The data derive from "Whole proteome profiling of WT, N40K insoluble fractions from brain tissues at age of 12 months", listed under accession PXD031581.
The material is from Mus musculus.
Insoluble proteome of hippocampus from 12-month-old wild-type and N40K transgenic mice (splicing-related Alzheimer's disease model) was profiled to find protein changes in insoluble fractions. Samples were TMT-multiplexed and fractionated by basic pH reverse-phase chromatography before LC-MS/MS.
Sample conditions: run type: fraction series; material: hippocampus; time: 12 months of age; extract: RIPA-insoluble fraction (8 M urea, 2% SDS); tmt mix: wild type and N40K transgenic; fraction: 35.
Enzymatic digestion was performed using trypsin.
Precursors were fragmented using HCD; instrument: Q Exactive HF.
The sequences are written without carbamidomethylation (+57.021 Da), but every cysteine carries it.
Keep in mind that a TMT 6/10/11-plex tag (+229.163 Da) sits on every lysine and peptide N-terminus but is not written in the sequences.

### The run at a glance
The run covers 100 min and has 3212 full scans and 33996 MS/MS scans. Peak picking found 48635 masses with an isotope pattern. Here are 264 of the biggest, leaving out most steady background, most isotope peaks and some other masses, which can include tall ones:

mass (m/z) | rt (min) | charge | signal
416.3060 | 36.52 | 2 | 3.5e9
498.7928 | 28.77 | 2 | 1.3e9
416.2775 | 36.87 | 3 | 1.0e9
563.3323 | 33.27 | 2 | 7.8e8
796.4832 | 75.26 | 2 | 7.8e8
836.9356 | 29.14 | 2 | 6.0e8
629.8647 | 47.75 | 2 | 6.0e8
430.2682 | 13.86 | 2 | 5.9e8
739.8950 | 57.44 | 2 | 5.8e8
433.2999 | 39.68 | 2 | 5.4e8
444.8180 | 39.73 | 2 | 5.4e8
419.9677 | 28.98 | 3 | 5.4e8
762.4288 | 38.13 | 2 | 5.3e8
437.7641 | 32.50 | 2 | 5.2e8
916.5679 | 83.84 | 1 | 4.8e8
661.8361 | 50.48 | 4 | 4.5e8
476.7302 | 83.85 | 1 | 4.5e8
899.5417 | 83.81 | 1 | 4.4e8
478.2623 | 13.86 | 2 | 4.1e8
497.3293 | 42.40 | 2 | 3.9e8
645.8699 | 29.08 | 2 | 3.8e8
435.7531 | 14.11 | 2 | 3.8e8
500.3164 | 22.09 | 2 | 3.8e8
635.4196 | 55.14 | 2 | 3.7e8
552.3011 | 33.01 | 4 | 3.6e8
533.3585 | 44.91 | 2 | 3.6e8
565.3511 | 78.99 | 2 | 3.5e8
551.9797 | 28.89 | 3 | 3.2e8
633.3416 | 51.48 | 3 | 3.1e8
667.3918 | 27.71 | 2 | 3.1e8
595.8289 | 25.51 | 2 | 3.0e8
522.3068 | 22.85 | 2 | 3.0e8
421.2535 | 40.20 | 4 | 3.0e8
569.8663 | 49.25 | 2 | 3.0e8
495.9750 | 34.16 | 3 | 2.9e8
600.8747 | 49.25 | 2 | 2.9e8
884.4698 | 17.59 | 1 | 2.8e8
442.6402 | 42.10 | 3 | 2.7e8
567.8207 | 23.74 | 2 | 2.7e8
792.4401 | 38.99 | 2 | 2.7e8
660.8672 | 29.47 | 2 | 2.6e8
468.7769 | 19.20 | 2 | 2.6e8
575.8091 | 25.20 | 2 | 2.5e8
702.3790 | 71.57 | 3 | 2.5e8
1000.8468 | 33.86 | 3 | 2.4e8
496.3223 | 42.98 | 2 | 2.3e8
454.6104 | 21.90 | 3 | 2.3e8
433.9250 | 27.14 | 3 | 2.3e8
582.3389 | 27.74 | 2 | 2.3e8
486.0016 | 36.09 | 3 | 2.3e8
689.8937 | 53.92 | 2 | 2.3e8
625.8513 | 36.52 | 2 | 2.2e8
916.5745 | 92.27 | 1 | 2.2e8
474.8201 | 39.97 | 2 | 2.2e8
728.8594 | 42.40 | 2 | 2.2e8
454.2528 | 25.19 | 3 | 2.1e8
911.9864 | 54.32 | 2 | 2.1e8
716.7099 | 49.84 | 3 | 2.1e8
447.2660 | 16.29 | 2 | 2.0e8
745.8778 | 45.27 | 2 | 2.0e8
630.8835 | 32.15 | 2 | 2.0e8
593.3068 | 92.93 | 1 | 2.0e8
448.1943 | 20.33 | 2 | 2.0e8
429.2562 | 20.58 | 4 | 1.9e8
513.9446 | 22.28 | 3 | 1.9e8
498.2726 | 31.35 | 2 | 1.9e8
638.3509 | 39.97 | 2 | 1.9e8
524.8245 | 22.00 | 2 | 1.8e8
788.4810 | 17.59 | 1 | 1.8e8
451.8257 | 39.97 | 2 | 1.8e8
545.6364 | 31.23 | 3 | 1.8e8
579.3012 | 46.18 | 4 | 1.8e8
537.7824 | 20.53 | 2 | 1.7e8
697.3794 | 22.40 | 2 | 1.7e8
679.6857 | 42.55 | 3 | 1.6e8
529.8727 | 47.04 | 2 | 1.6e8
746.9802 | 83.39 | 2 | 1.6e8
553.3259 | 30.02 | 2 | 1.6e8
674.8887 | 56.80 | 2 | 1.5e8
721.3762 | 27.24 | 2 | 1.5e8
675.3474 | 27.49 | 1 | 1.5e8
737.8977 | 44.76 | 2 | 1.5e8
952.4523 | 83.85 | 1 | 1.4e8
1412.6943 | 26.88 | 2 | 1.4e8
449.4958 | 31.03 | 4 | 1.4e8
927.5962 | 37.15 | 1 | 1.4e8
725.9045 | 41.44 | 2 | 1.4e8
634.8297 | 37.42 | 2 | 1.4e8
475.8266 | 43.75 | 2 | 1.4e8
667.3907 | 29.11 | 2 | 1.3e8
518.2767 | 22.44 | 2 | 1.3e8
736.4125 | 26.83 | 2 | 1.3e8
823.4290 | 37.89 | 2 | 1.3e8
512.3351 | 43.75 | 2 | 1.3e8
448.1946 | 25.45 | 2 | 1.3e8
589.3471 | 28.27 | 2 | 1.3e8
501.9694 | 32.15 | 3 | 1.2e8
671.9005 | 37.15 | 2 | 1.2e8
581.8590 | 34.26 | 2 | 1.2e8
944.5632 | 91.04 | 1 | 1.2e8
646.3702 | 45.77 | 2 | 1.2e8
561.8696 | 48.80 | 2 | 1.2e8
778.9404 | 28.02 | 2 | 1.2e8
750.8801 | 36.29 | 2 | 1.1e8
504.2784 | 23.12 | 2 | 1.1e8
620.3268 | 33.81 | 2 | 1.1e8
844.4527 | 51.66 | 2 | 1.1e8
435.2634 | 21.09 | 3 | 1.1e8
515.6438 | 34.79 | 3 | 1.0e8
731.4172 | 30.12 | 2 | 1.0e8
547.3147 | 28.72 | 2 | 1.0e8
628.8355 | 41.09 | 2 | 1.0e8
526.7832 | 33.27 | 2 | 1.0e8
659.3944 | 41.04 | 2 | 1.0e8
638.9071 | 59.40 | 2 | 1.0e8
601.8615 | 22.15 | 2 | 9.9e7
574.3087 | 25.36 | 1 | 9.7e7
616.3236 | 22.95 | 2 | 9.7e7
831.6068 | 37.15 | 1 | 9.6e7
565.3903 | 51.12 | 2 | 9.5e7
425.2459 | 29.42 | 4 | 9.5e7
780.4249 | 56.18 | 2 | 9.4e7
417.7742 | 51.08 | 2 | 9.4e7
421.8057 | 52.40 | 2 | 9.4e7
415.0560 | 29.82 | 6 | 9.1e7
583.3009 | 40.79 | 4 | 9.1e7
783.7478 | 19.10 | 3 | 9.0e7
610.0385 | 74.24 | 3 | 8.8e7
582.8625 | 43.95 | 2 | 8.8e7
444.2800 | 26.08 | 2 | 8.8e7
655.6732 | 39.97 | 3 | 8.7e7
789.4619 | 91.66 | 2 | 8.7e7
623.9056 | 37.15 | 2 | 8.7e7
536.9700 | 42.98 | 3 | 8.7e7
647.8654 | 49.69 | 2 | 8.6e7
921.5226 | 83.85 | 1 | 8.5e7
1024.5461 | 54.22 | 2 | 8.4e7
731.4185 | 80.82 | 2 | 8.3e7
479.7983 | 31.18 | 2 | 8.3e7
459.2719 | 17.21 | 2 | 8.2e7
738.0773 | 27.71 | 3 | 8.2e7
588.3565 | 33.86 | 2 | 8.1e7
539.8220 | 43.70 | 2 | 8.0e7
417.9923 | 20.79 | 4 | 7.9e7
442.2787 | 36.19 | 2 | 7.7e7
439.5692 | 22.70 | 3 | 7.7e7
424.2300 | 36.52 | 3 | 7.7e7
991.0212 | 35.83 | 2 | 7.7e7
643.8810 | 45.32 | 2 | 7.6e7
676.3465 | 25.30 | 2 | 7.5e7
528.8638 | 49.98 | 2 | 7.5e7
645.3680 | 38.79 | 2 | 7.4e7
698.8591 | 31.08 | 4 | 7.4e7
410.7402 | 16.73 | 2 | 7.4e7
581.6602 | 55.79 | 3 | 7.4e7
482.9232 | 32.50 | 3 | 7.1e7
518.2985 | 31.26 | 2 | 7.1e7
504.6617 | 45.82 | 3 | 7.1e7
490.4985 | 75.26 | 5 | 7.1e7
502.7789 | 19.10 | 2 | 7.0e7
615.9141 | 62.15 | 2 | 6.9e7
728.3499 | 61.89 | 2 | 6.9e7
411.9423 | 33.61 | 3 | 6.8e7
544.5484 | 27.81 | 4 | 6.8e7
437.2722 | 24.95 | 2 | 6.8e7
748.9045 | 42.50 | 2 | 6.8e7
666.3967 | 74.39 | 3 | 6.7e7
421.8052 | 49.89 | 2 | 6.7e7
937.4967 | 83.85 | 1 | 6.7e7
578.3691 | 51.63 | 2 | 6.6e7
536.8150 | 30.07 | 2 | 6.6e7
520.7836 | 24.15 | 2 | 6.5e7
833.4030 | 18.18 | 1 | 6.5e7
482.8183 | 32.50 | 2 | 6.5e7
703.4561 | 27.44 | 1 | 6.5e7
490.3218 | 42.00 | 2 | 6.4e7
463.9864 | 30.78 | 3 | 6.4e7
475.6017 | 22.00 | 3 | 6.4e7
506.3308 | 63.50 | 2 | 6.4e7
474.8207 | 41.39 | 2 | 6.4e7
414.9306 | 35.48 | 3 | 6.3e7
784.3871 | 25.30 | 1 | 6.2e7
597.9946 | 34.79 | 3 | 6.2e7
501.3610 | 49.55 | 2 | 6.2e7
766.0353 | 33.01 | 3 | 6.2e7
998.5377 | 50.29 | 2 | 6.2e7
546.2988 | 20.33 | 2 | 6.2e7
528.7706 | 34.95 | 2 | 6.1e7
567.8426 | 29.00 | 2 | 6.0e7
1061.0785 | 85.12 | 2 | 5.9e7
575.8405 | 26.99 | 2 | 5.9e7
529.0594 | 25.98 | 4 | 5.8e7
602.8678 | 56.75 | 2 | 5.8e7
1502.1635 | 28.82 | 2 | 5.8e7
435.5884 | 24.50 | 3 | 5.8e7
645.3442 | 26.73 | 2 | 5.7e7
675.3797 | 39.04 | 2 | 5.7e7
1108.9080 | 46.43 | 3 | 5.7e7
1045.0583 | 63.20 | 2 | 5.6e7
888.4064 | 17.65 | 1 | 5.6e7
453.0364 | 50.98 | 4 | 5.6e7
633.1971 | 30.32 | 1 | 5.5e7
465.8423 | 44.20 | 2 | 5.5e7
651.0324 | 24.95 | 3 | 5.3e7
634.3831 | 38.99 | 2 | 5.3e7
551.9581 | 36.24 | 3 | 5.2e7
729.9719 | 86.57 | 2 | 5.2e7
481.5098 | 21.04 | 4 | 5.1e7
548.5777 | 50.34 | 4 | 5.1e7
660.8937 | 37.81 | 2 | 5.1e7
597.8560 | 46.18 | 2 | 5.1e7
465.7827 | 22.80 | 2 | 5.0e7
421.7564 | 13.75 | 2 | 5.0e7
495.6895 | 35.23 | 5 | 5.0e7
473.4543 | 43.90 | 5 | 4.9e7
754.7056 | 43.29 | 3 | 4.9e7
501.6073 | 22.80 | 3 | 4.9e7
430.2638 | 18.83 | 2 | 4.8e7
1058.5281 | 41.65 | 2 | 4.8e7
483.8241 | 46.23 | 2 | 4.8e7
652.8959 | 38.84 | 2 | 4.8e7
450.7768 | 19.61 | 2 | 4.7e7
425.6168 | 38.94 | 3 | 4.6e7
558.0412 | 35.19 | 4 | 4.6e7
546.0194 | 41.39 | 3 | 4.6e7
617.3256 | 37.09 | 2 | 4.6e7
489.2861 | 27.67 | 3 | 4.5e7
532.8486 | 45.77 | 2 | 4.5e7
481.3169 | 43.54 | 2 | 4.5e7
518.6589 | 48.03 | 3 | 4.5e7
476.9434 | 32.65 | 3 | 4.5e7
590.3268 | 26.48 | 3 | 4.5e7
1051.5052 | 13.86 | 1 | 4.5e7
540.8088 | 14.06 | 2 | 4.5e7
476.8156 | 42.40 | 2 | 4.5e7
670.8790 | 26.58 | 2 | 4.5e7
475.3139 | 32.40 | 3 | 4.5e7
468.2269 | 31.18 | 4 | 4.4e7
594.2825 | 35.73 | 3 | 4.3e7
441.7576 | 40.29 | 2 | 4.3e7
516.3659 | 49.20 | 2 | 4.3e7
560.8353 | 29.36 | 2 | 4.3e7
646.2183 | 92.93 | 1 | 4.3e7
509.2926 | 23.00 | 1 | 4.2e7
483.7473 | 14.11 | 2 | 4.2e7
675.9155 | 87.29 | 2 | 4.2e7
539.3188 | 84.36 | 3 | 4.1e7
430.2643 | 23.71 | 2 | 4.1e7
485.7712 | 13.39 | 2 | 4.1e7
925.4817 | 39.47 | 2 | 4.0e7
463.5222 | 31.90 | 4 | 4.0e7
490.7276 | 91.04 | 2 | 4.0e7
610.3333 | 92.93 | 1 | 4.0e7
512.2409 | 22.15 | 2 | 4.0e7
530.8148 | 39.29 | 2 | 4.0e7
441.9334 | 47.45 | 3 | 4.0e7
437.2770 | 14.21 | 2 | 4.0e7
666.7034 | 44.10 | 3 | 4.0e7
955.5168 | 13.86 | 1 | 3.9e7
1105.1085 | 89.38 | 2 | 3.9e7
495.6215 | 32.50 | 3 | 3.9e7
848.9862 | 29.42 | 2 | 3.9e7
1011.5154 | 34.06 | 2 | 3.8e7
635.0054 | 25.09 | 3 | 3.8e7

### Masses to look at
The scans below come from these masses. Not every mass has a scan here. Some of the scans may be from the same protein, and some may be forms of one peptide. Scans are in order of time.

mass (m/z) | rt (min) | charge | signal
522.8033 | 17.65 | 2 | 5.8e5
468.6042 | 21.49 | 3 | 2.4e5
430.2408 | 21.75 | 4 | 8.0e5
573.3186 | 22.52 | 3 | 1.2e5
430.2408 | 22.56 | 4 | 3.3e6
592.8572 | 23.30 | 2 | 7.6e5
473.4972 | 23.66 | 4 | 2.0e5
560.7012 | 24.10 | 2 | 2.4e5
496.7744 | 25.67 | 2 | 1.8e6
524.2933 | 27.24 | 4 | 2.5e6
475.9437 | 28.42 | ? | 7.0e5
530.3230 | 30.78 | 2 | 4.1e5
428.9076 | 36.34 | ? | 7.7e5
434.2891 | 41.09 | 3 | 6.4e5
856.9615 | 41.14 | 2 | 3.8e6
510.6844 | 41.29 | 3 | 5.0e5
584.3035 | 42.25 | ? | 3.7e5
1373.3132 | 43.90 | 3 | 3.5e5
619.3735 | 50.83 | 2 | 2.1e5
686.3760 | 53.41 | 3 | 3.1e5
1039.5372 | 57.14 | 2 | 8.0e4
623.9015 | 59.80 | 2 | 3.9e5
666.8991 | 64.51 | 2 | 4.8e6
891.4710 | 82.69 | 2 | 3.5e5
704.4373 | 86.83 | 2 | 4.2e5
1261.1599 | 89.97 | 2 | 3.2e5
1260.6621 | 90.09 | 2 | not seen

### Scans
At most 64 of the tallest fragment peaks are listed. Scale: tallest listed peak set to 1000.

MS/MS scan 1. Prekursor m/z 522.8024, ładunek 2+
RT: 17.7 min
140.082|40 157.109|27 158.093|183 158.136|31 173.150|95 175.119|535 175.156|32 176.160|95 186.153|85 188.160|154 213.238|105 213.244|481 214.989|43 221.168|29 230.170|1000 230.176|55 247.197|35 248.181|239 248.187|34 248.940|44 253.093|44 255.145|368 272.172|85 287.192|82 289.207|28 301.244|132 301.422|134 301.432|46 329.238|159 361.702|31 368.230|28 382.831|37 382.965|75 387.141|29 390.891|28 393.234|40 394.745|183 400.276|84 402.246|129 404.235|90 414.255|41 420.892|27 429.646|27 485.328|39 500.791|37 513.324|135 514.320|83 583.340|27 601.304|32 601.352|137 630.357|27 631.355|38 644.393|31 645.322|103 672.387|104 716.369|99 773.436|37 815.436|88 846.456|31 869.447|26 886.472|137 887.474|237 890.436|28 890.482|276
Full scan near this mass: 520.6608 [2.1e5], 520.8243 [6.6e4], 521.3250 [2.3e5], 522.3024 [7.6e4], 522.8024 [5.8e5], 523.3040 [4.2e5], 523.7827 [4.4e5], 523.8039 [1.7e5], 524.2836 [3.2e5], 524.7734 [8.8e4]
Sequence: VAGGSATPR
Conf.: 0.99
Alternatives: none close
From: Transmembrane protein 25 (Tmem25, Q9DCF1)
Explained peaks: [(157.109, "y1-H2O"), (158.093, "y1-NH3"), (175.119, "y1"), (230.170, "whole tag"), (255.145, "y2-NH3"), (272.172, "y2"), (301.244, "a1"), (329.238, "b1"), (400.276, "b2"), (514.320, "b4"), (583.340, "b5-H2O"), (601.352, "b5"), (644.393, "a6"), (672.387, "b6"), (716.369, "y8"), (773.436, "b7")]

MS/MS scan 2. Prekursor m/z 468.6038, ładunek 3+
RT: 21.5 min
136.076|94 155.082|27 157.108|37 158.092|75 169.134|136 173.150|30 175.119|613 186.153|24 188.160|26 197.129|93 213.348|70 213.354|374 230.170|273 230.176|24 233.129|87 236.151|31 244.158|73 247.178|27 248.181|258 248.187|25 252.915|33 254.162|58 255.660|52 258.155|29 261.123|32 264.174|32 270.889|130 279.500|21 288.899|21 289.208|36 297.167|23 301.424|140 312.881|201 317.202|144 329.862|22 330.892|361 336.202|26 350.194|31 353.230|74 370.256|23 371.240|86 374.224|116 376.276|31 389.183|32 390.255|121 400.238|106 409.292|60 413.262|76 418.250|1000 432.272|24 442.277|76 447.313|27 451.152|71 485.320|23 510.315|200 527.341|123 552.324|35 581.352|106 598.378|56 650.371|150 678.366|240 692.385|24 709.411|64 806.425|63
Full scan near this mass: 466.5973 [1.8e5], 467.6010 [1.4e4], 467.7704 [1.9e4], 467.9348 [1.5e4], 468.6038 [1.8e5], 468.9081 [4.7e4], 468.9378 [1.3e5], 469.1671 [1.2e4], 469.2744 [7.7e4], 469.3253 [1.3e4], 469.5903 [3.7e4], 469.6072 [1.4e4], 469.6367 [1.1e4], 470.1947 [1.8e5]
Sequence: STPYQAPVRR
Conf.: 0.99
Alternatives: none close
From: Nuclear pore complex protein Nup153 (Nup153, E9Q3G8)
Explained peaks: [(136.076, "Imm-Y"), (157.108, "y1-H2O"), (158.092, "y1-NH3"), (169.134, "int. PV-CO"), (175.119, "y1"), (197.129, "int. PV"), (230.170, "whole tag"), (233.129, "int. PY-CO"), (255.660, "y4-NH3^2"), (261.123, "int. PY"), (264.174, "y4^2"), (289.208, "a1"), (317.202, "b1"), (353.230, "int. PVR"), (389.183, "int. PYQ"), (390.255, "a2"), (400.238, "b2-H2O"), (413.262, "y3-NH3"), (418.250, "b2"), (510.315, "y4-NH3"), (527.341, "y4"), (581.352, "y5-NH3"), (598.378, "y5"), (650.371, "a4"), (678.366, "b4"), (709.411, "y6-NH3"), (806.425, "b5")]

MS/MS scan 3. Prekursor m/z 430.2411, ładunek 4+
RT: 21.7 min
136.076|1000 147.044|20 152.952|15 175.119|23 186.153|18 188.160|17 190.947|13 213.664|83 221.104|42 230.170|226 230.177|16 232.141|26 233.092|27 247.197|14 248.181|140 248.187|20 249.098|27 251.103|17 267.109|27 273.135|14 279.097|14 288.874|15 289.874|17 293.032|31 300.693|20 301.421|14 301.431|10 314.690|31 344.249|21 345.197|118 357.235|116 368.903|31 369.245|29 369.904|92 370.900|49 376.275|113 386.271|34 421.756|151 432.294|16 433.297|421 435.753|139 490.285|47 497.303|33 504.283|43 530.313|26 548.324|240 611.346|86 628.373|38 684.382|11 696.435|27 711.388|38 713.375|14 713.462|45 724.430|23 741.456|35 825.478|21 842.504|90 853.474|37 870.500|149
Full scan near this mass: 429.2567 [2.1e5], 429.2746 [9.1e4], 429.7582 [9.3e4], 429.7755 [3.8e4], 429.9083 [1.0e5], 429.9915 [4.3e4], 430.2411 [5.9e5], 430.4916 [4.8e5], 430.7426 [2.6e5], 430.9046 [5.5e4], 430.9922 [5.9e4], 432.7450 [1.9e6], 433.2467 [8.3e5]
Sequence: RQNLEHYN[Deamidated]GK
Conf.: 0.90
Alternatives: none close
From: Sickle tail protein (Skt, A2AQ25)
Explained peaks: [(136.076, "Imm-Y"), (230.170, "whole tag"), (249.098, "int. EH-H2O"), (251.103, "int. YN[Deamidated]-CO"), (267.109, "int. EH"), (279.097, "int. YN[Deamidated]"), (314.690, "b3^2"), (376.275, "y1"), (386.271, "b1"), (433.297, "y2"), (435.753, "b5^2"), (497.303, "b2-NH3"), (504.283, "b6^2"), (530.313, "y3-H2O"), (548.324, "y3"), (611.346, "b3-NH3"), (628.373, "b3"), (711.388, "y4"), (713.462, "a4"), (724.430, "b4-NH3"), (741.456, "b4"), (842.504, "a5"), (853.474, "b5-NH3"), (870.500, "b5")]

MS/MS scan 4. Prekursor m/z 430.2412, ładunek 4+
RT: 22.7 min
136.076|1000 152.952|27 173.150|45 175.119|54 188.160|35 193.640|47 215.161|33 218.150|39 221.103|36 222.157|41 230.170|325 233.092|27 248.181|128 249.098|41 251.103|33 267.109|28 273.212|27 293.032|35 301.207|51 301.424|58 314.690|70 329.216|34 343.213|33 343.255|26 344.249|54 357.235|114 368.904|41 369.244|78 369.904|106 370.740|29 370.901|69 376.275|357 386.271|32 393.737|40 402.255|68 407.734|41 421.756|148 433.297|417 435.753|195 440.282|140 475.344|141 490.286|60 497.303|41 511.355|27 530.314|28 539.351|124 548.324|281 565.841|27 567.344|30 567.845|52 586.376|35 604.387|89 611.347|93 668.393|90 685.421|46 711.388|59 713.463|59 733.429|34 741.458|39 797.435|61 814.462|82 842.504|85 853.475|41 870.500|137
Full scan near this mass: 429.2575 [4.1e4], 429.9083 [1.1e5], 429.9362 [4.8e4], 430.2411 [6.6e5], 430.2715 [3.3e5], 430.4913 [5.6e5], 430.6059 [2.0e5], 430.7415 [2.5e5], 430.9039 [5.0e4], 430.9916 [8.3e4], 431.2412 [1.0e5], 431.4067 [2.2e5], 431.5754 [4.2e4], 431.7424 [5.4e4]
Same precursor as scan 3. The peaks in common include scan 3's b3^2, b4, b5, b5^2, y1, y2, y3 and y4.
Sequence: RQNLEHYN[Deamidated]GK
Conf.: 0.90
Alternatives: none close
From: Sickle tail protein (Skt, A2AQ25)
Explained peaks: [(136.076, "Imm-Y"), (193.640, "b1^2"), (230.170, "whole tag"), (249.098, "int. EH-H2O"), (267.109, "int. EH"), (314.690, "b3^2"), (376.275, "y1"), (386.271, "b1"), (433.297, "y2"), (435.753, "b5^2"), (497.303, "b2-NH3"), (530.314, "y3-H2O"), (548.324, "y3"), (611.347, "b3-NH3"), (711.388, "y4"), (713.463, "a4"), (741.458, "b4"), (842.504, "a5"), (853.475, "b5-NH3"), (870.500, "b5")]

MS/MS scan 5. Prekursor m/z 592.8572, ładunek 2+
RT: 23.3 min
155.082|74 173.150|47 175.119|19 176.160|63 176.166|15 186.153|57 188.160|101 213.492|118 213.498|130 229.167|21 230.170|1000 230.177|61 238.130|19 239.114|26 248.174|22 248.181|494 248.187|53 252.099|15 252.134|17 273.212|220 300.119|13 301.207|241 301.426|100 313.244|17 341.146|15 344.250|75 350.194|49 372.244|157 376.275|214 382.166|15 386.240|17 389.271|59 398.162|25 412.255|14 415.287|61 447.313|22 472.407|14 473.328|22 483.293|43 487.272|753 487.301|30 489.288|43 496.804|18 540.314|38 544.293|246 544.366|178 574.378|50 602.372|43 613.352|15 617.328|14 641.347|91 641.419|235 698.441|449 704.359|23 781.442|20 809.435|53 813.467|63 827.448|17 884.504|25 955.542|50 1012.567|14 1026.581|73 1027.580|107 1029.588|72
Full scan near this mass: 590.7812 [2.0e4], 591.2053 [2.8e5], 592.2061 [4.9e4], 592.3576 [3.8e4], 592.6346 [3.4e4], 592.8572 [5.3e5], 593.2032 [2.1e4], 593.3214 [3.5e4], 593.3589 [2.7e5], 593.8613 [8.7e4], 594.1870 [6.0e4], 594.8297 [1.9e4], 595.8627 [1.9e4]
Sequence: AADGPPAK
Conf.: 0.99
Alternatives: none close
From: F-box only protein 31 (Fbxo31, Q3TQF0)
Explained peaks: [(155.082, "int. GP"), (230.170, "whole tag"), (252.134, "int. GPP"), (273.212, "a1"), (301.207, "b1"), (341.146, "int. ADGP"), (344.250, "a2"), (372.244, "b2"), (376.275, "y1"), (447.313, "y2"), (487.272, "b3"), (544.293, "b4"), (544.366, "y3"), (613.352, "a5"), (641.347, "b5"), (641.419, "y4"), (698.441, "y5"), (781.442, "a7"), (809.435, "b7"), (813.467, "y6"), (884.504, "y7")]

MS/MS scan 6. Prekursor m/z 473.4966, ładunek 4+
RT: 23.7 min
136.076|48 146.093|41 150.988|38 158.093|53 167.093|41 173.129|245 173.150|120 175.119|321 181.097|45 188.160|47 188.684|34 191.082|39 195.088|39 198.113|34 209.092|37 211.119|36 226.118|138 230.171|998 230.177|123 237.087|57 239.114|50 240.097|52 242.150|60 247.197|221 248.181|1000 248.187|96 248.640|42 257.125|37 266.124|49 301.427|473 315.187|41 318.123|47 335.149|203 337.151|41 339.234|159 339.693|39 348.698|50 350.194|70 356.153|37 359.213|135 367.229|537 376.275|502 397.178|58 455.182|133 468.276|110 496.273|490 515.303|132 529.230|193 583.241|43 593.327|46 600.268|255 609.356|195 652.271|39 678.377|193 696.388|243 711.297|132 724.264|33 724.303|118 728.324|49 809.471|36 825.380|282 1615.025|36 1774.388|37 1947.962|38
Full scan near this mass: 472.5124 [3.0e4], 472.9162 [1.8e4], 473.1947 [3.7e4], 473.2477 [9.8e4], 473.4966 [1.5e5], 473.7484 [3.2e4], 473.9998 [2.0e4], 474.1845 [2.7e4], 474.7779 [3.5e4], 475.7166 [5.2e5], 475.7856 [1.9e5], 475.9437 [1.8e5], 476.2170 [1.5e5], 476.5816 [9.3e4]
Sequence: HELSLQQPQAGHCR isolated at M+1
Conf.: 0.98
Alternatives: none close
From: E3 ubiquitin-protein ligase SMURF1 (Smurf1, Q9CUN6)
Explained peaks: [(158.093, "y1-NH3"), (167.093, "int. GH-CO"), (175.119, "y1"), (195.088, "int. GH"), (226.118, "int. QP"), (230.171, "whole tag"), (242.150, "int. LQ"), (248.640, "b2^2"), (257.125, "int. QQ"), (266.124, "int. AGH"), (318.123, "y2-NH3"), (335.149, "y2"), (339.234, "a1"), (339.693, "b4-H2O^2"), (348.698, "b4^2"), (356.153, "y6-NH3^2"), (367.229, "b1"), (455.182, "y3-NH3"), (468.276, "a2"), (496.273, "b2"), (529.230, "y4"), (583.241, "y5-NH3"), (600.268, "y5"), (609.356, "b3"), (678.377, "b4-H2O"), (696.388, "b4"), (711.297, "y6-NH3"), (728.324, "y6"), (809.471, "b5"), (825.380, "y7")]

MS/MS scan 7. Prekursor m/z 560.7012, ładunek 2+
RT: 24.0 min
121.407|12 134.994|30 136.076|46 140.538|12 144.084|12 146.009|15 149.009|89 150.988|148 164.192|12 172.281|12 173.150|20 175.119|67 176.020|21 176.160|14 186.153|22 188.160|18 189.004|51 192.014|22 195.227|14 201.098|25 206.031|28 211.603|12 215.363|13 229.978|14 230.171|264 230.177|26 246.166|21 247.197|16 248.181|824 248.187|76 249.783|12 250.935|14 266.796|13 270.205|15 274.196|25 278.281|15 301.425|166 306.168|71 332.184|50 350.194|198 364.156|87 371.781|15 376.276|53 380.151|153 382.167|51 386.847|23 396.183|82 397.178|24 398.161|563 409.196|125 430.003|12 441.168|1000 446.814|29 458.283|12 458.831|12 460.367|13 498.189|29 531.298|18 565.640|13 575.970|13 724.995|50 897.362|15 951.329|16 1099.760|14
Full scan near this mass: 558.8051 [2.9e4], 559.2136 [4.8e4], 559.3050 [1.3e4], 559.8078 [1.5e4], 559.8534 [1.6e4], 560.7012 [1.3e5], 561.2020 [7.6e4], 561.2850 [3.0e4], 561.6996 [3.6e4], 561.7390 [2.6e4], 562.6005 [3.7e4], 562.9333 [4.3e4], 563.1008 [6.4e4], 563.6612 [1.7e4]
Sequence: unassigned

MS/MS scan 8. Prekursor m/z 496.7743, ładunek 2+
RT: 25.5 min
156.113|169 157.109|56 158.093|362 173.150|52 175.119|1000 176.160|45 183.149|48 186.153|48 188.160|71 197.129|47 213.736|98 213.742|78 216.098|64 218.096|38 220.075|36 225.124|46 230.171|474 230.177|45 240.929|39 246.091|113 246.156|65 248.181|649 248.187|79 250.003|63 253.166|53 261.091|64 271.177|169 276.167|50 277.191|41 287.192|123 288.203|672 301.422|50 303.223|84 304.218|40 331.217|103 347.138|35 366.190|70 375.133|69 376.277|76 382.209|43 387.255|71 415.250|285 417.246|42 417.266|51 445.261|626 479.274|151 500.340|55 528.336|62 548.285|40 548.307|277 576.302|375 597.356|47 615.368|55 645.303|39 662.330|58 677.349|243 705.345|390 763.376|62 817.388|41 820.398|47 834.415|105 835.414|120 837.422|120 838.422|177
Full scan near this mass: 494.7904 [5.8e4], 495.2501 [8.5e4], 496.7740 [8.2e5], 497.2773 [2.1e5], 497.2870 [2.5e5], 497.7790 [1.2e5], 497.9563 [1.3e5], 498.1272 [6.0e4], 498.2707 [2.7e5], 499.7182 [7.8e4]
Sequence: GTGMQ[Deamidated]IR
Conf.: 0.98
Alternatives: none close
From: DnaJ homolog subfamily A member 1 (Dnaja1, P63037)
Explained peaks: [(157.109, "y1-H2O"), (158.093, "y1-NH3"), (175.119, "y1"), (230.171, "whole tag"), (261.091, "int. MQ[Deamidated]"), (271.177, "y2-NH3"), (287.192, "b1"), (288.203, "y2"), (417.246, "y3"), (417.266, "a3"), (445.261, "b3"), (548.285, "y4"), (548.307, "a4"), (576.302, "b4"), (677.349, "a5"), (705.345, "b5")]

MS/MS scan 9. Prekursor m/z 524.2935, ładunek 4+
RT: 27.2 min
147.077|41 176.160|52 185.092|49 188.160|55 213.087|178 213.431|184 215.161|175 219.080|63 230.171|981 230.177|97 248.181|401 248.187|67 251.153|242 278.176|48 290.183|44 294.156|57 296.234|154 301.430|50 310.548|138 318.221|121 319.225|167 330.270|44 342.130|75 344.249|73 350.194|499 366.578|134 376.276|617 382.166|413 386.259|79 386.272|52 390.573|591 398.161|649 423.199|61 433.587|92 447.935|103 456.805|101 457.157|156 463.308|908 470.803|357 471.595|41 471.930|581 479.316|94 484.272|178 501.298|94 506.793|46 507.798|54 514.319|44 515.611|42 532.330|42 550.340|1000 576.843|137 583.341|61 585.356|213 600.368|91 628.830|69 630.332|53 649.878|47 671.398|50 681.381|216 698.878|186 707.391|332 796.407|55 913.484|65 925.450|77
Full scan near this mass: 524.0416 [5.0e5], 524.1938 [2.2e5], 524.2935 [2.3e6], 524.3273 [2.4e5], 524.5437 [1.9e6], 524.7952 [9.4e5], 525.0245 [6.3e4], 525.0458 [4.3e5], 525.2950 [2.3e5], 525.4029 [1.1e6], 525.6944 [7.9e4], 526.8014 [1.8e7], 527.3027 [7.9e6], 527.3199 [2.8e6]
Sequence: RDVKPDEDMSSK
Conf.: 0.99
Alternatives: none close
From: Sickle tail protein (Skt, A2AQ25)
Explained peaks: [(185.092, "int. PD-CO"), (213.087, "int. PD"), (219.080, "int. MS"), (230.171, "whole tag"), (251.153, "b2^2"), (342.130, "int. PDE"), (376.276, "y1"), (386.272, "b1"), (390.573, "b6^3"), (433.587, "b7^3"), (457.157, "int. PDED"), (463.308, "y2"), (470.803, "b4-NH3^2"), (471.930, "b8^3"), (479.316, "b4^2"), (484.272, "b2-NH3"), (501.298, "b2"), (515.611, "b9^3"), (532.330, "y3-H2O"), (550.340, "y3"), (576.843, "b6-NH3^2"), (583.341, "b3-NH3"), (585.356, "b6^2"), (600.368, "b3"), (649.878, "b7^2"), (681.381, "y4"), (698.878, "b8-NH3^2"), (707.391, "b8^2"), (796.407, "y5"), (925.450, "y6")]

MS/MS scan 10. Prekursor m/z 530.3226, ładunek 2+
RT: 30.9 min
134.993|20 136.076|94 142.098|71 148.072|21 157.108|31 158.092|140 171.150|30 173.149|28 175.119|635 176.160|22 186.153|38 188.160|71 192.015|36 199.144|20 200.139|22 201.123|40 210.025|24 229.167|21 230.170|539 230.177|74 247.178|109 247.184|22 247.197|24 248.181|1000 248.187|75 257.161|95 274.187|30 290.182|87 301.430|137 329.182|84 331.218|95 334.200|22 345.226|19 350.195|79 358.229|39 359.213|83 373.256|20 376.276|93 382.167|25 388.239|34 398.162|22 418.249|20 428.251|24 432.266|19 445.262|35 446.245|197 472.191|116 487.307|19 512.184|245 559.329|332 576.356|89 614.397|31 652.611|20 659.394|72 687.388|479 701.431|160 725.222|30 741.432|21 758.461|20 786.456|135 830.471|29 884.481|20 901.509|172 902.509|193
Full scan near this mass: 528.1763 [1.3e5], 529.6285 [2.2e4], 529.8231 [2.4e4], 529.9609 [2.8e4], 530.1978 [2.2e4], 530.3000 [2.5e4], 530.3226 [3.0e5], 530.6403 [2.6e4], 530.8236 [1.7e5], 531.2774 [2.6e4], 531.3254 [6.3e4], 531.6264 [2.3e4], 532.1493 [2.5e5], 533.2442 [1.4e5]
Sequence: ESLQVVR
Conf.: 0.99
Alternatives: none close
From: Carbohydrate sulfotransferase 2 (Chst2, Q80WV3)
Explained peaks: [(157.108, "y1-H2O"), (158.092, "y1-NH3"), (175.119, "y1"), (230.170, "whole tag"), (257.161, "y2-NH3"), (274.187, "y2"), (329.182, "int. SLQ"), (331.218, "a1"), (359.213, "b1"), (373.256, "y3"), (418.249, "a2"), (428.251, "int. SLQV"), (446.245, "b2"), (559.329, "b3"), (614.397, "y5"), (659.394, "a4"), (687.388, "b4"), (701.431, "y6"), (758.461, "a5"), (786.456, "b5")]

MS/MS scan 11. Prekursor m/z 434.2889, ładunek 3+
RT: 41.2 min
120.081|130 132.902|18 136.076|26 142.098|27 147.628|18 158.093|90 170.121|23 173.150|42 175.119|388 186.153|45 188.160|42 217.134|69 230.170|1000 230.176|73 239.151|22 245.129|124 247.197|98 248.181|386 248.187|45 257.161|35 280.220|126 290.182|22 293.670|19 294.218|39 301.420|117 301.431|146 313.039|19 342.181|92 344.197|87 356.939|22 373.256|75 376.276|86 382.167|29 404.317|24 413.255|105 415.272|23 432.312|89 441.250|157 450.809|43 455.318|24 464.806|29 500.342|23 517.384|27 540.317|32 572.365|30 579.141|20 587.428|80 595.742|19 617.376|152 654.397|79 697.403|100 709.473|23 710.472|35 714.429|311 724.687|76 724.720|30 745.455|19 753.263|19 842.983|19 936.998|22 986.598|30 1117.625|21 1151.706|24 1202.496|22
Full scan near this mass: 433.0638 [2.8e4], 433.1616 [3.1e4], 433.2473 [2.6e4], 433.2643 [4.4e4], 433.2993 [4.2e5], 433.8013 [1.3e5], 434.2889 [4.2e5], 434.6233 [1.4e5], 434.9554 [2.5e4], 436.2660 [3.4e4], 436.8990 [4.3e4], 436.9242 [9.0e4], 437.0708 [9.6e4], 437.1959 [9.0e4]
Sequence: KPPFVVR
Conf.: 0.85
Alternatives: none close
From: Spermatogenesis associated 6-like protein (Spata6l, B2RV46)
Explained peaks: [(120.081, "Imm-F"), (158.093, "y1-NH3"), (175.119, "y1"), (230.170, "whole tag"), (257.161, "y2-NH3"), (294.218, "b1^2"), (342.181, "int. PPF"), (344.197, "int. PFV"), (373.256, "y3"), (441.250, "int. PPFV"), (464.806, "b4^2"), (540.317, "int. PPFVV"), (587.428, "b1"), (617.376, "y5"), (697.403, "y6-NH3"), (714.429, "y6")]

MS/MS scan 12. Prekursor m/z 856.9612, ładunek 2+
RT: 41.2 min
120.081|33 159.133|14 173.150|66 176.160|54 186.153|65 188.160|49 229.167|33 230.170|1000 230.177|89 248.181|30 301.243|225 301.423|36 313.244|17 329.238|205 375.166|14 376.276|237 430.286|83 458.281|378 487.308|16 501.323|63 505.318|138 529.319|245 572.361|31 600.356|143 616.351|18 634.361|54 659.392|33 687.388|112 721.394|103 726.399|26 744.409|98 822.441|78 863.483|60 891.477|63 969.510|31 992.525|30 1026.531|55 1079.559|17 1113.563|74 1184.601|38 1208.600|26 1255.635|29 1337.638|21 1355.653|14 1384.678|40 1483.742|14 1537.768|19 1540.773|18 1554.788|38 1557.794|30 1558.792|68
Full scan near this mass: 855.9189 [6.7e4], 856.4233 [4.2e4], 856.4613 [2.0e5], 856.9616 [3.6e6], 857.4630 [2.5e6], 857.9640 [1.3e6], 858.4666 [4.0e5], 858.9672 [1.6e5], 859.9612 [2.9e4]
Sequence: VEAASGFTSEEK
Conf.: 0.99
Alternatives: none close
From: Ubiquitin carboxyl-terminal hydrolase CYLD (Cyld, Q80TQ2)
Explained peaks: [(120.081, "Imm-F"), (230.170, "whole tag"), (301.243, "a1"), (329.238, "b1"), (376.276, "y1"), (430.286, "a2"), (458.281, "b2"), (487.308, "y2-H2O"), (501.323, "a3"), (505.318, "y2"), (529.319, "b3"), (572.361, "a4"), (600.356, "b4"), (616.351, "y3-H2O"), (634.361, "y3"), (659.392, "a5"), (687.388, "b5"), (721.394, "y4"), (726.399, "b6-H2O"), (744.409, "b6"), (822.441, "y5"), (863.483, "a7"), (891.477, "b7"), (969.510, "y6"), (992.525, "b8"), (1026.531, "y7"), (1079.559, "b9"), (1113.563, "y8"), (1184.601, "y9"), (1208.600, "b10"), (1255.635, "y10"), (1337.638, "b11"), (1384.678, "y11")]

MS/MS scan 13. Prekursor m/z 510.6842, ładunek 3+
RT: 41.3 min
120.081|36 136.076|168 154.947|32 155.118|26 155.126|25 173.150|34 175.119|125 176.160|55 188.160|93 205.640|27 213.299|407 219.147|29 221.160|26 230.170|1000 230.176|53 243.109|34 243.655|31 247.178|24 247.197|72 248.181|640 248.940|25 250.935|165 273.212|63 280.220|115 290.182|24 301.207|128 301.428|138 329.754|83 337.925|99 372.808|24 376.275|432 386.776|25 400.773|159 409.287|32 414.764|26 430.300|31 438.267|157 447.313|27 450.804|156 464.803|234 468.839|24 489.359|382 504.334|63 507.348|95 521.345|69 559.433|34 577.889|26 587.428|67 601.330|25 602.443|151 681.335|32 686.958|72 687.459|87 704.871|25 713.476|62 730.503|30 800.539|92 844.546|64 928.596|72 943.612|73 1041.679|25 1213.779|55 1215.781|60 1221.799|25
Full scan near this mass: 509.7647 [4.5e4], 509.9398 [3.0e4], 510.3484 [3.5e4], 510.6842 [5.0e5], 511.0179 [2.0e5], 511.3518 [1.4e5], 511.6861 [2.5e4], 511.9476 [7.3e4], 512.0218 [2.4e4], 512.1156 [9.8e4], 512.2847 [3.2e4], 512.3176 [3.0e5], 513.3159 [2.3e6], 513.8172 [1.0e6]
Sequence: KVNQILK
Conf.: 0.75
Alternatives: KVNQLLK (0.25)
From: Pleckstrin homology domain containing, family G (with RhoGef domain) member 1 (Plekhg1, A0A5F8MPP0)
Explained peaks under the best match: [(230.170, "whole tag"), (376.275, "y1"), (400.773, "b3^2"), (464.803, "b4^2"), (489.359, "y2"), (521.345, "b5^2"), (559.433, "a1"), (577.889, "b6^2"), (587.428, "b1"), (602.443, "y3"), (713.476, "y4-NH3"), (730.503, "y4"), (800.539, "b3"), (844.546, "y5"), (928.596, "b4"), (943.612, "y6"), (1041.679, "b5")]

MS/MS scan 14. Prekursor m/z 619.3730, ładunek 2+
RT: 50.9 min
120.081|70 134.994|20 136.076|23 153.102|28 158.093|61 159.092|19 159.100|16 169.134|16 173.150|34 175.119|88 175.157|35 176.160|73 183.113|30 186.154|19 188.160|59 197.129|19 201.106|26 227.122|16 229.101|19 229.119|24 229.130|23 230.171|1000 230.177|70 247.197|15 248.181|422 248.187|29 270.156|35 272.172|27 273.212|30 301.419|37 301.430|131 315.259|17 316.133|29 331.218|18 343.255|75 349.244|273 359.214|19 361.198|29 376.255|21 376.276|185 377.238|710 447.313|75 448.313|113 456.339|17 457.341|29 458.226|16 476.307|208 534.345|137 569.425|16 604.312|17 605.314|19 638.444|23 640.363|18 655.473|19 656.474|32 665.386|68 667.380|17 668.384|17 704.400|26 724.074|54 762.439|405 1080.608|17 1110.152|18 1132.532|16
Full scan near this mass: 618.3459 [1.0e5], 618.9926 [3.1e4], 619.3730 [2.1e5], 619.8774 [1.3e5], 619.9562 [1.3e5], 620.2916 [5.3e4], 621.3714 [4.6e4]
Sequence: FVPMSAK
Conf.: 0.99
Alternatives: none close
From: Serine protease inhibitor A3N (Serpina3n, Q91WP6)
Explained peaks: [(120.081, "Imm-F"), (169.134, "int. VP-CO"), (197.129, "int. VP"), (201.106, "int. PM-CO"), (229.101, "int. PM"), (230.171, "whole tag"), (316.133, "int. PMS"), (349.244, "a1"), (376.276, "y1"), (377.238, "b1"), (447.313, "y2"), (448.313, "a2"), (476.307, "b2"), (534.345, "y3"), (665.386, "y4"), (704.400, "b4"), (762.439, "y5")]

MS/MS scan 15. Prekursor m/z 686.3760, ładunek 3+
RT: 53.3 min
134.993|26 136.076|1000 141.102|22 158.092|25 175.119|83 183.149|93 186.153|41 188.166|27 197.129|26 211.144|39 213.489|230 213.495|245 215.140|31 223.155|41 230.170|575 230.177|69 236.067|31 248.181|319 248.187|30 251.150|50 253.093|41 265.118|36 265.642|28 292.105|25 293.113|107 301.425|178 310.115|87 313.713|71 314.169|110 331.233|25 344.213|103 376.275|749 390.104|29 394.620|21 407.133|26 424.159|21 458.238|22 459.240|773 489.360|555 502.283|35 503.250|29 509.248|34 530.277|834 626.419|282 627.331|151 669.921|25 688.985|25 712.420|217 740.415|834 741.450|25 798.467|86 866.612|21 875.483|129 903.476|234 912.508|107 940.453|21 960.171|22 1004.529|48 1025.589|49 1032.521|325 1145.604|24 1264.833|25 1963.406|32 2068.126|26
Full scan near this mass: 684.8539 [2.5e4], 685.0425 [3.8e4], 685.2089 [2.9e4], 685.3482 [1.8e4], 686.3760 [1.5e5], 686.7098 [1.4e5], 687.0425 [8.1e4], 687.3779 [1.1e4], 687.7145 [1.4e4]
Sequence: NDAPLYEINGDHLK
Conf.: 0.99
Alternatives: none close
From: Glypican-4 (Gpc4, P51655)
Explained peaks: [(136.076, "Imm-Y"), (183.149, "int. PL-CO"), (211.144, "int. PL"), (223.155, "int. HL-CO"), (230.170, "whole tag"), (251.150, "int. HL"), (253.093, "int. DH"), (265.118, "int. YE-CO"), (293.113, "int. YE"), (310.115, "int. GDH"), (313.713, "y3^2"), (344.213, "b1"), (376.275, "y1"), (424.159, "int. NGDH"), (459.240, "b2"), (489.360, "y2"), (502.283, "a3"), (503.250, "int. PLYE"), (530.277, "b3"), (626.419, "y3"), (627.331, "b4"), (712.420, "a5"), (740.415, "b5"), (741.450, "y4"), (798.467, "y5"), (875.483, "a6"), (903.476, "b6"), (912.508, "y6"), (1004.529, "a7"), (1025.589, "y7"), (1032.521, "b7"), (1145.604, "b8")]

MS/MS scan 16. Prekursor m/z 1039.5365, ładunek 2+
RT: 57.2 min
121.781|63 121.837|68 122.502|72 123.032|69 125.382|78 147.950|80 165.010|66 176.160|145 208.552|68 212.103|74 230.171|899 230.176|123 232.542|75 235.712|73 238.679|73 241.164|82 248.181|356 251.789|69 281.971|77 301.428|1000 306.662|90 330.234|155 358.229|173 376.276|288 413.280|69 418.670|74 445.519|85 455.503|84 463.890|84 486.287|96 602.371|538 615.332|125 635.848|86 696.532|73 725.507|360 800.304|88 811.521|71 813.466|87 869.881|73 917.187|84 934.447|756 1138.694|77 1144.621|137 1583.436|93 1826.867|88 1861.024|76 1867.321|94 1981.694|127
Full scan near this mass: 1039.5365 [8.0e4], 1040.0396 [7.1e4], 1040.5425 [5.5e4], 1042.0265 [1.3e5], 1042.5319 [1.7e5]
Sequence: QQEFGDPFSPNPEK
Conf.: 0.99
Alternatives: none close
From: Isoform 2 of Zinc finger protein GLIS3 (Glis3, Q6XP49-2)
Explained peaks: [(230.171, "whole tag"), (330.234, "a1"), (358.229, "b1"), (376.276, "y1"), (486.287, "b2"), (602.371, "y3"), (615.332, "b3"), (813.466, "y5"), (934.447, "b6"), (1144.621, "y8")]

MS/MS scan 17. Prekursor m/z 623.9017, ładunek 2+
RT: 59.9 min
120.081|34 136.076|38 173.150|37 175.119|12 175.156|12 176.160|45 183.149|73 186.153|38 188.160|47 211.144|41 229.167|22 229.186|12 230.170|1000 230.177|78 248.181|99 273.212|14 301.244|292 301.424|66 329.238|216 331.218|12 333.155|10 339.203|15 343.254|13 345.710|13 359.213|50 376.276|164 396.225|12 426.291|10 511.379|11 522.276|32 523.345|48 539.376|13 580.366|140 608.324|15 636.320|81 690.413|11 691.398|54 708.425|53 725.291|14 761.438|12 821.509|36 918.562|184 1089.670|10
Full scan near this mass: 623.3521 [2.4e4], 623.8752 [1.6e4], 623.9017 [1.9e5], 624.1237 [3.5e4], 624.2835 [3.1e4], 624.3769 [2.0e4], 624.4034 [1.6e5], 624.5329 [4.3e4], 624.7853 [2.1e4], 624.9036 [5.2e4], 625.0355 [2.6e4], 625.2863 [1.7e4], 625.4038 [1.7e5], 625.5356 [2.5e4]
Sequence: VPLQGFK
Conf.: 0.99
Alternatives: none close
From: E3 ubiquitin-protein ligase SMURF1 (Smurf1, Q9CUN6) (or a close relative)
Explained peaks: [(120.081, "Imm-F"), (230.170, "whole tag"), (301.244, "a1"), (329.238, "b1"), (333.155, "int. QGF"), (339.203, "int. PLQ"), (376.276, "y1"), (396.225, "int. PLQG"), (426.291, "b2"), (511.379, "a3"), (523.345, "y2"), (539.376, "b3"), (580.366, "y3"), (690.413, "y4-H2O"), (691.398, "y4-NH3"), (708.425, "y4"), (821.509, "y5"), (918.562, "y6")]

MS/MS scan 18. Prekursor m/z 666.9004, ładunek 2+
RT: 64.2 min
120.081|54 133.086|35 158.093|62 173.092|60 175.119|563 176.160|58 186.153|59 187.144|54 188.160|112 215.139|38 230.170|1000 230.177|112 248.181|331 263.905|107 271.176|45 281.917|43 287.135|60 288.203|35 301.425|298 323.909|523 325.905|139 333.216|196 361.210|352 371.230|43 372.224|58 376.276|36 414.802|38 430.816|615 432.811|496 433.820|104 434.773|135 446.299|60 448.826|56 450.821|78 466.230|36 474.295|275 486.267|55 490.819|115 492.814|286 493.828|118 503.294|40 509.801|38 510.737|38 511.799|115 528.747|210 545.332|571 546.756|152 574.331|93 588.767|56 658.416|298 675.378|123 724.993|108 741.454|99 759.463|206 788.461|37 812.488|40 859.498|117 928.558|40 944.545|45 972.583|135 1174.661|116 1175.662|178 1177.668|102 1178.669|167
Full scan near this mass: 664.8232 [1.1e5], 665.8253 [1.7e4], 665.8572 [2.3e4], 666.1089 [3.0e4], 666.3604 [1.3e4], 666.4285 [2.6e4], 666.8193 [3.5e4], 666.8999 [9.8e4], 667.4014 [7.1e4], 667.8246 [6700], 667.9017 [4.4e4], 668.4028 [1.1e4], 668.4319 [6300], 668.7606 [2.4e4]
Sequence: MLAITANTLR
Conf.: 0.99
Alternatives: none close
From: Dynamin-like GTPase OPA1, mitochondrial (Opa1, P58281)
Explained peaks: [(158.093, "y1-NH3"), (175.119, "y1"), (230.170, "whole tag"), (271.176, "y2-NH3"), (287.135, "int. TAN"), (288.203, "y2"), (333.216, "a1"), (361.210, "b1"), (372.224, "y3-NH3"), (446.299, "a2"), (474.295, "b2"), (486.267, "y4-NH3"), (503.294, "y4"), (545.332, "b3"), (574.331, "y5"), (658.416, "b4"), (675.378, "y6"), (741.454, "b5-H2O"), (759.463, "b5"), (788.461, "y7"), (812.488, "b6-H2O"), (859.498, "y8"), (944.545, "b7"), (972.583, "y9")]

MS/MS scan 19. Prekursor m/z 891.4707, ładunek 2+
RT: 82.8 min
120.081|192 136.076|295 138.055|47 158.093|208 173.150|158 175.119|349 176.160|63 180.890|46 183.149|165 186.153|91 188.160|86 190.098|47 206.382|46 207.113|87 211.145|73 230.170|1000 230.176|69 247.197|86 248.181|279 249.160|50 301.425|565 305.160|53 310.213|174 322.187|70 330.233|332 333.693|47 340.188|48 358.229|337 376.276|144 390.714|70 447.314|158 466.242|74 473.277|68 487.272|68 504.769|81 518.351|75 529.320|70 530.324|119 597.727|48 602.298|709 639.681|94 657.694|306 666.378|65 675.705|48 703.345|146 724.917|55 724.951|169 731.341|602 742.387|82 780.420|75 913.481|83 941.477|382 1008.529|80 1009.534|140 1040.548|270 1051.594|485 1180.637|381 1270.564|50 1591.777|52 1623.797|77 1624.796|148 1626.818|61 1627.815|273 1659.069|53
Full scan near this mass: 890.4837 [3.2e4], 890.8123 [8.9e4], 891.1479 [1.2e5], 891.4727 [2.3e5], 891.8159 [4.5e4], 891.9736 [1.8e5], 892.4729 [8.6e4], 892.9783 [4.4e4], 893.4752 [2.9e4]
Sequence: QEDEPIVYLGSFR
Conf.: 0.99
Alternatives: none close
From: Inactive tyrosine-protein kinase PRAG1 (Prag1, Q571I4)
Explained peaks: [(120.081, "Imm-F"), (136.076, "Imm-Y"), (158.093, "y1-NH3"), (175.119, "y1"), (183.149, "int. PI-CO"), (211.145, "int. PI"), (230.170, "whole tag"), (305.160, "y2-NH3"), (310.213, "int. PIV"), (322.187, "y2"), (330.233, "a1"), (340.188, "int. EPI"), (358.229, "b1"), (466.242, "y4"), (473.277, "int. PIVY"), (487.272, "b2"), (602.298, "b3"), (703.345, "a4"), (731.341, "b4"), (742.387, "y6"), (913.481, "a6"), (941.477, "b6"), (1040.548, "b7"), (1051.594, "y9"), (1180.637, "y10")]

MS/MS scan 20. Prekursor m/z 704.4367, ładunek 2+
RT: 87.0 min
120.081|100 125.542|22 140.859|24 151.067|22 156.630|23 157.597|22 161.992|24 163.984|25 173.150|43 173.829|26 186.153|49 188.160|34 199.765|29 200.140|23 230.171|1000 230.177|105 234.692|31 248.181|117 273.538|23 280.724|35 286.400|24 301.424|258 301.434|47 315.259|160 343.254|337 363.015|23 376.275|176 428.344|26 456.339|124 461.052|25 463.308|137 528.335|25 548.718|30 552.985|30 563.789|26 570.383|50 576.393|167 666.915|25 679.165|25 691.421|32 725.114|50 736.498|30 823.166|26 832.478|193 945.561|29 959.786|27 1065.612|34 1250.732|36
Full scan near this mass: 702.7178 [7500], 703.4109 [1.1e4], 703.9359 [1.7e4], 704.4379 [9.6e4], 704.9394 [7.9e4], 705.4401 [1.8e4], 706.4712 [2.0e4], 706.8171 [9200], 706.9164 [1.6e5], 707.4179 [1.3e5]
Sequence: LINFDLSK
Conf.: 0.99
Alternatives: none close
From: Spermatogenesis associated 6-like protein (Spata6l, B2RV46)
Explained peaks: [(120.081, "Imm-F"), (230.171, "whole tag"), (315.259, "a1"), (343.254, "b1"), (376.275, "y1"), (428.344, "a2"), (456.339, "b2"), (463.308, "y2"), (570.383, "b3"), (576.393, "y3"), (691.421, "y4"), (832.478, "b5"), (945.561, "b6"), (1065.612, "y7")]

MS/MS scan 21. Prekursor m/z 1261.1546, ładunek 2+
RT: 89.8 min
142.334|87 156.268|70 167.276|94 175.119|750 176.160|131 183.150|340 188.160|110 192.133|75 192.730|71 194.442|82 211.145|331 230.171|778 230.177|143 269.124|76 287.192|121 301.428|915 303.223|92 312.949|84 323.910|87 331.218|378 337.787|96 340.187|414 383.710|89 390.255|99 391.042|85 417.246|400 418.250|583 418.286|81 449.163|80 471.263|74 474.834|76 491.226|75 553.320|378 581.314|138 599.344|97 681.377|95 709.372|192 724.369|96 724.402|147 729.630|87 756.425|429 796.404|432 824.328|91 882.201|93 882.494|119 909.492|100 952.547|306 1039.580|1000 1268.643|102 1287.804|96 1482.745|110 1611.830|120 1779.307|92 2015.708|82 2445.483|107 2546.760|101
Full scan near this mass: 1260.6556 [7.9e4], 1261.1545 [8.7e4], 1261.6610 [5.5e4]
Sequence: TSYQSLTELNDSPVPLELER isolated at M+1
Conf.: 0.99
Alternatives: none close
From: Syntaxin-binding protein 5-like (Stxbp5l, Q5DQR4)
Explained peaks: [(175.119, "y1"), (183.150, "int. PL-CO"), (211.145, "int. PL"), (230.171, "whole tag"), (303.223, "a1"), (331.218, "b1"), (340.187, "int. PLE"), (390.255, "a2"), (417.246, "y3"), (418.250, "b2"), (553.320, "a3"), (581.314, "b3"), (681.377, "a4"), (709.372, "b4"), (756.425, "y6"), (796.404, "b5"), (909.492, "b6"), (952.547, "y8"), (1039.580, "y9"), (1268.643, "y11"), (1611.830, "y14")]

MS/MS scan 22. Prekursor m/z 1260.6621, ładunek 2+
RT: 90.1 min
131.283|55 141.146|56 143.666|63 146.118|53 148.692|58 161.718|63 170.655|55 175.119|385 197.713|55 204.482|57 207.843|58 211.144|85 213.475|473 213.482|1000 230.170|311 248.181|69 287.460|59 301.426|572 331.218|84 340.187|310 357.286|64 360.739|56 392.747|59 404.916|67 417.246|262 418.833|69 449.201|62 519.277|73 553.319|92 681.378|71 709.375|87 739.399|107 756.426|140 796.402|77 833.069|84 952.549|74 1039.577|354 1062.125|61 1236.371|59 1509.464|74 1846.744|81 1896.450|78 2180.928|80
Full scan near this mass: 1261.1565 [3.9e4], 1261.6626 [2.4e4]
Sequence: TSYQSLTELNDSPVPLELER
Conf.: 0.90
Alternatives: none close
From: Syntaxin-binding protein 5-like (Stxbp5l, Q5DQR4)
Explained peaks: [(175.119, "y1"), (230.170, "whole tag"), (331.218, "b1"), (340.187, "int. PLE"), (417.246, "y3"), (553.319, "a3"), (681.378, "a4"), (709.375, "b4"), (739.399, "y6-NH3"), (756.426, "y6"), (796.402, "b5"), (952.549, "y8"), (1039.577, "y9")]

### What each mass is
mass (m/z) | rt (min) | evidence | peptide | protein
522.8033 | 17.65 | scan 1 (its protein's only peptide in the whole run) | VAGGSATPR | Tmem25 (rests on one peptide)
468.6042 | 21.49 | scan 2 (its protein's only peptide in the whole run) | STPYQAPVRR | Nup153 (rests on one peptide)
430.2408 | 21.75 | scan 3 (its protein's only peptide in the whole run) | RQNLEHYN[Deamidated]GK | Skt (rests on one peptide)
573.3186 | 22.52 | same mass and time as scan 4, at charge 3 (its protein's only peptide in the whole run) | RQNLEHYN[Deamidated]GK | Skt (rests on one peptide)
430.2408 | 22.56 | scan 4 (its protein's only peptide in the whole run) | RQNLEHYN[Deamidated]GK | Skt (rests on one peptide)
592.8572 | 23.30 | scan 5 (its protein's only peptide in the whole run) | AADGPPAK | Fbxo31 (rests on one peptide)
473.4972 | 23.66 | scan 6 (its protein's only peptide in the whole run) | HELSLQQPQAGHCR isolated at M+1 | Smurf1 (rests on one peptide)
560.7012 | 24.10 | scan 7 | unknown | -
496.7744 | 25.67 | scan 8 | GTGMQ[Deamidated]IR | Dnaja1
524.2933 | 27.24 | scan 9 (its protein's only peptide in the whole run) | RDVKPDEDMSSK | Skt (rests on one peptide)
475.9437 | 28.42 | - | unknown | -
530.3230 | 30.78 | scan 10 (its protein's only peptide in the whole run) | ESLQVVR | Chst2 (rests on one peptide)
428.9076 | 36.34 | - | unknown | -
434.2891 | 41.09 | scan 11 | KPPFVVR | Spata6l
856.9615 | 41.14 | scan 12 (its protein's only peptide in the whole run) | VEAASGFTSEEK | Cyld (rests on one peptide)
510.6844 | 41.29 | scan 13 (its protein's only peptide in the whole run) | KVNQILK (I or L uncertain) | Plekhg1 (rests on one peptide)
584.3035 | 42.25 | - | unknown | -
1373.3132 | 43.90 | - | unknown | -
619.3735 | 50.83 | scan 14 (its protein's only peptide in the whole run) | FVPMSAK | Serpina3n (rests on one peptide)
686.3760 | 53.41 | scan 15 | NDAPLYEINGDHLK | Gpc4
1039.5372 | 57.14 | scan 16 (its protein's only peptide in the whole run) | QQEFGDPFSPNPEK | Glis3 (rests on one peptide)
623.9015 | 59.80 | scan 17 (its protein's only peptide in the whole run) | VPLQGFK | Smurf1 (or a close relative) (rests on one peptide)
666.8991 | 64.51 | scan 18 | MLAITANTLR | Opa1
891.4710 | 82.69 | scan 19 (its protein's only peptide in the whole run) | QEDEPIVYLGSFR | Prag1 (rests on one peptide)
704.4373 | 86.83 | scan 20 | LINFDLSK | Spata6l
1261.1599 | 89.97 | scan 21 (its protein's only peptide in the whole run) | TSYQSLTELNDSPVPLELER isolated at M+1 | Stxbp5l (rests on one peptide)
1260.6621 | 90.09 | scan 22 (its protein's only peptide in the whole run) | TSYQSLTELNDSPVPLELER | Stxbp5l (rests on one peptide)

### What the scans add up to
- Scans 3, 4 and 9: 2 peptides of Sickle tail protein (Skt, A2AQ25). These scans cover residues 371-382 and 981-990 of its 1946 residues.
- Scans 6 and 17: 2 peptides of E3 ubiquitin-protein ligase SMURF1 (Smurf1, Q9CUN6). These scans cover residues 361-374 and 661-667 of its 731 residues. 1 of the peptides could also come from a close relative.
- Scans 11 and 20: 2 peptides of Spermatogenesis associated 6-like protein (Spata6l, B2RV46). These scans cover residues 174-180 and 206-213 of its 347 residues.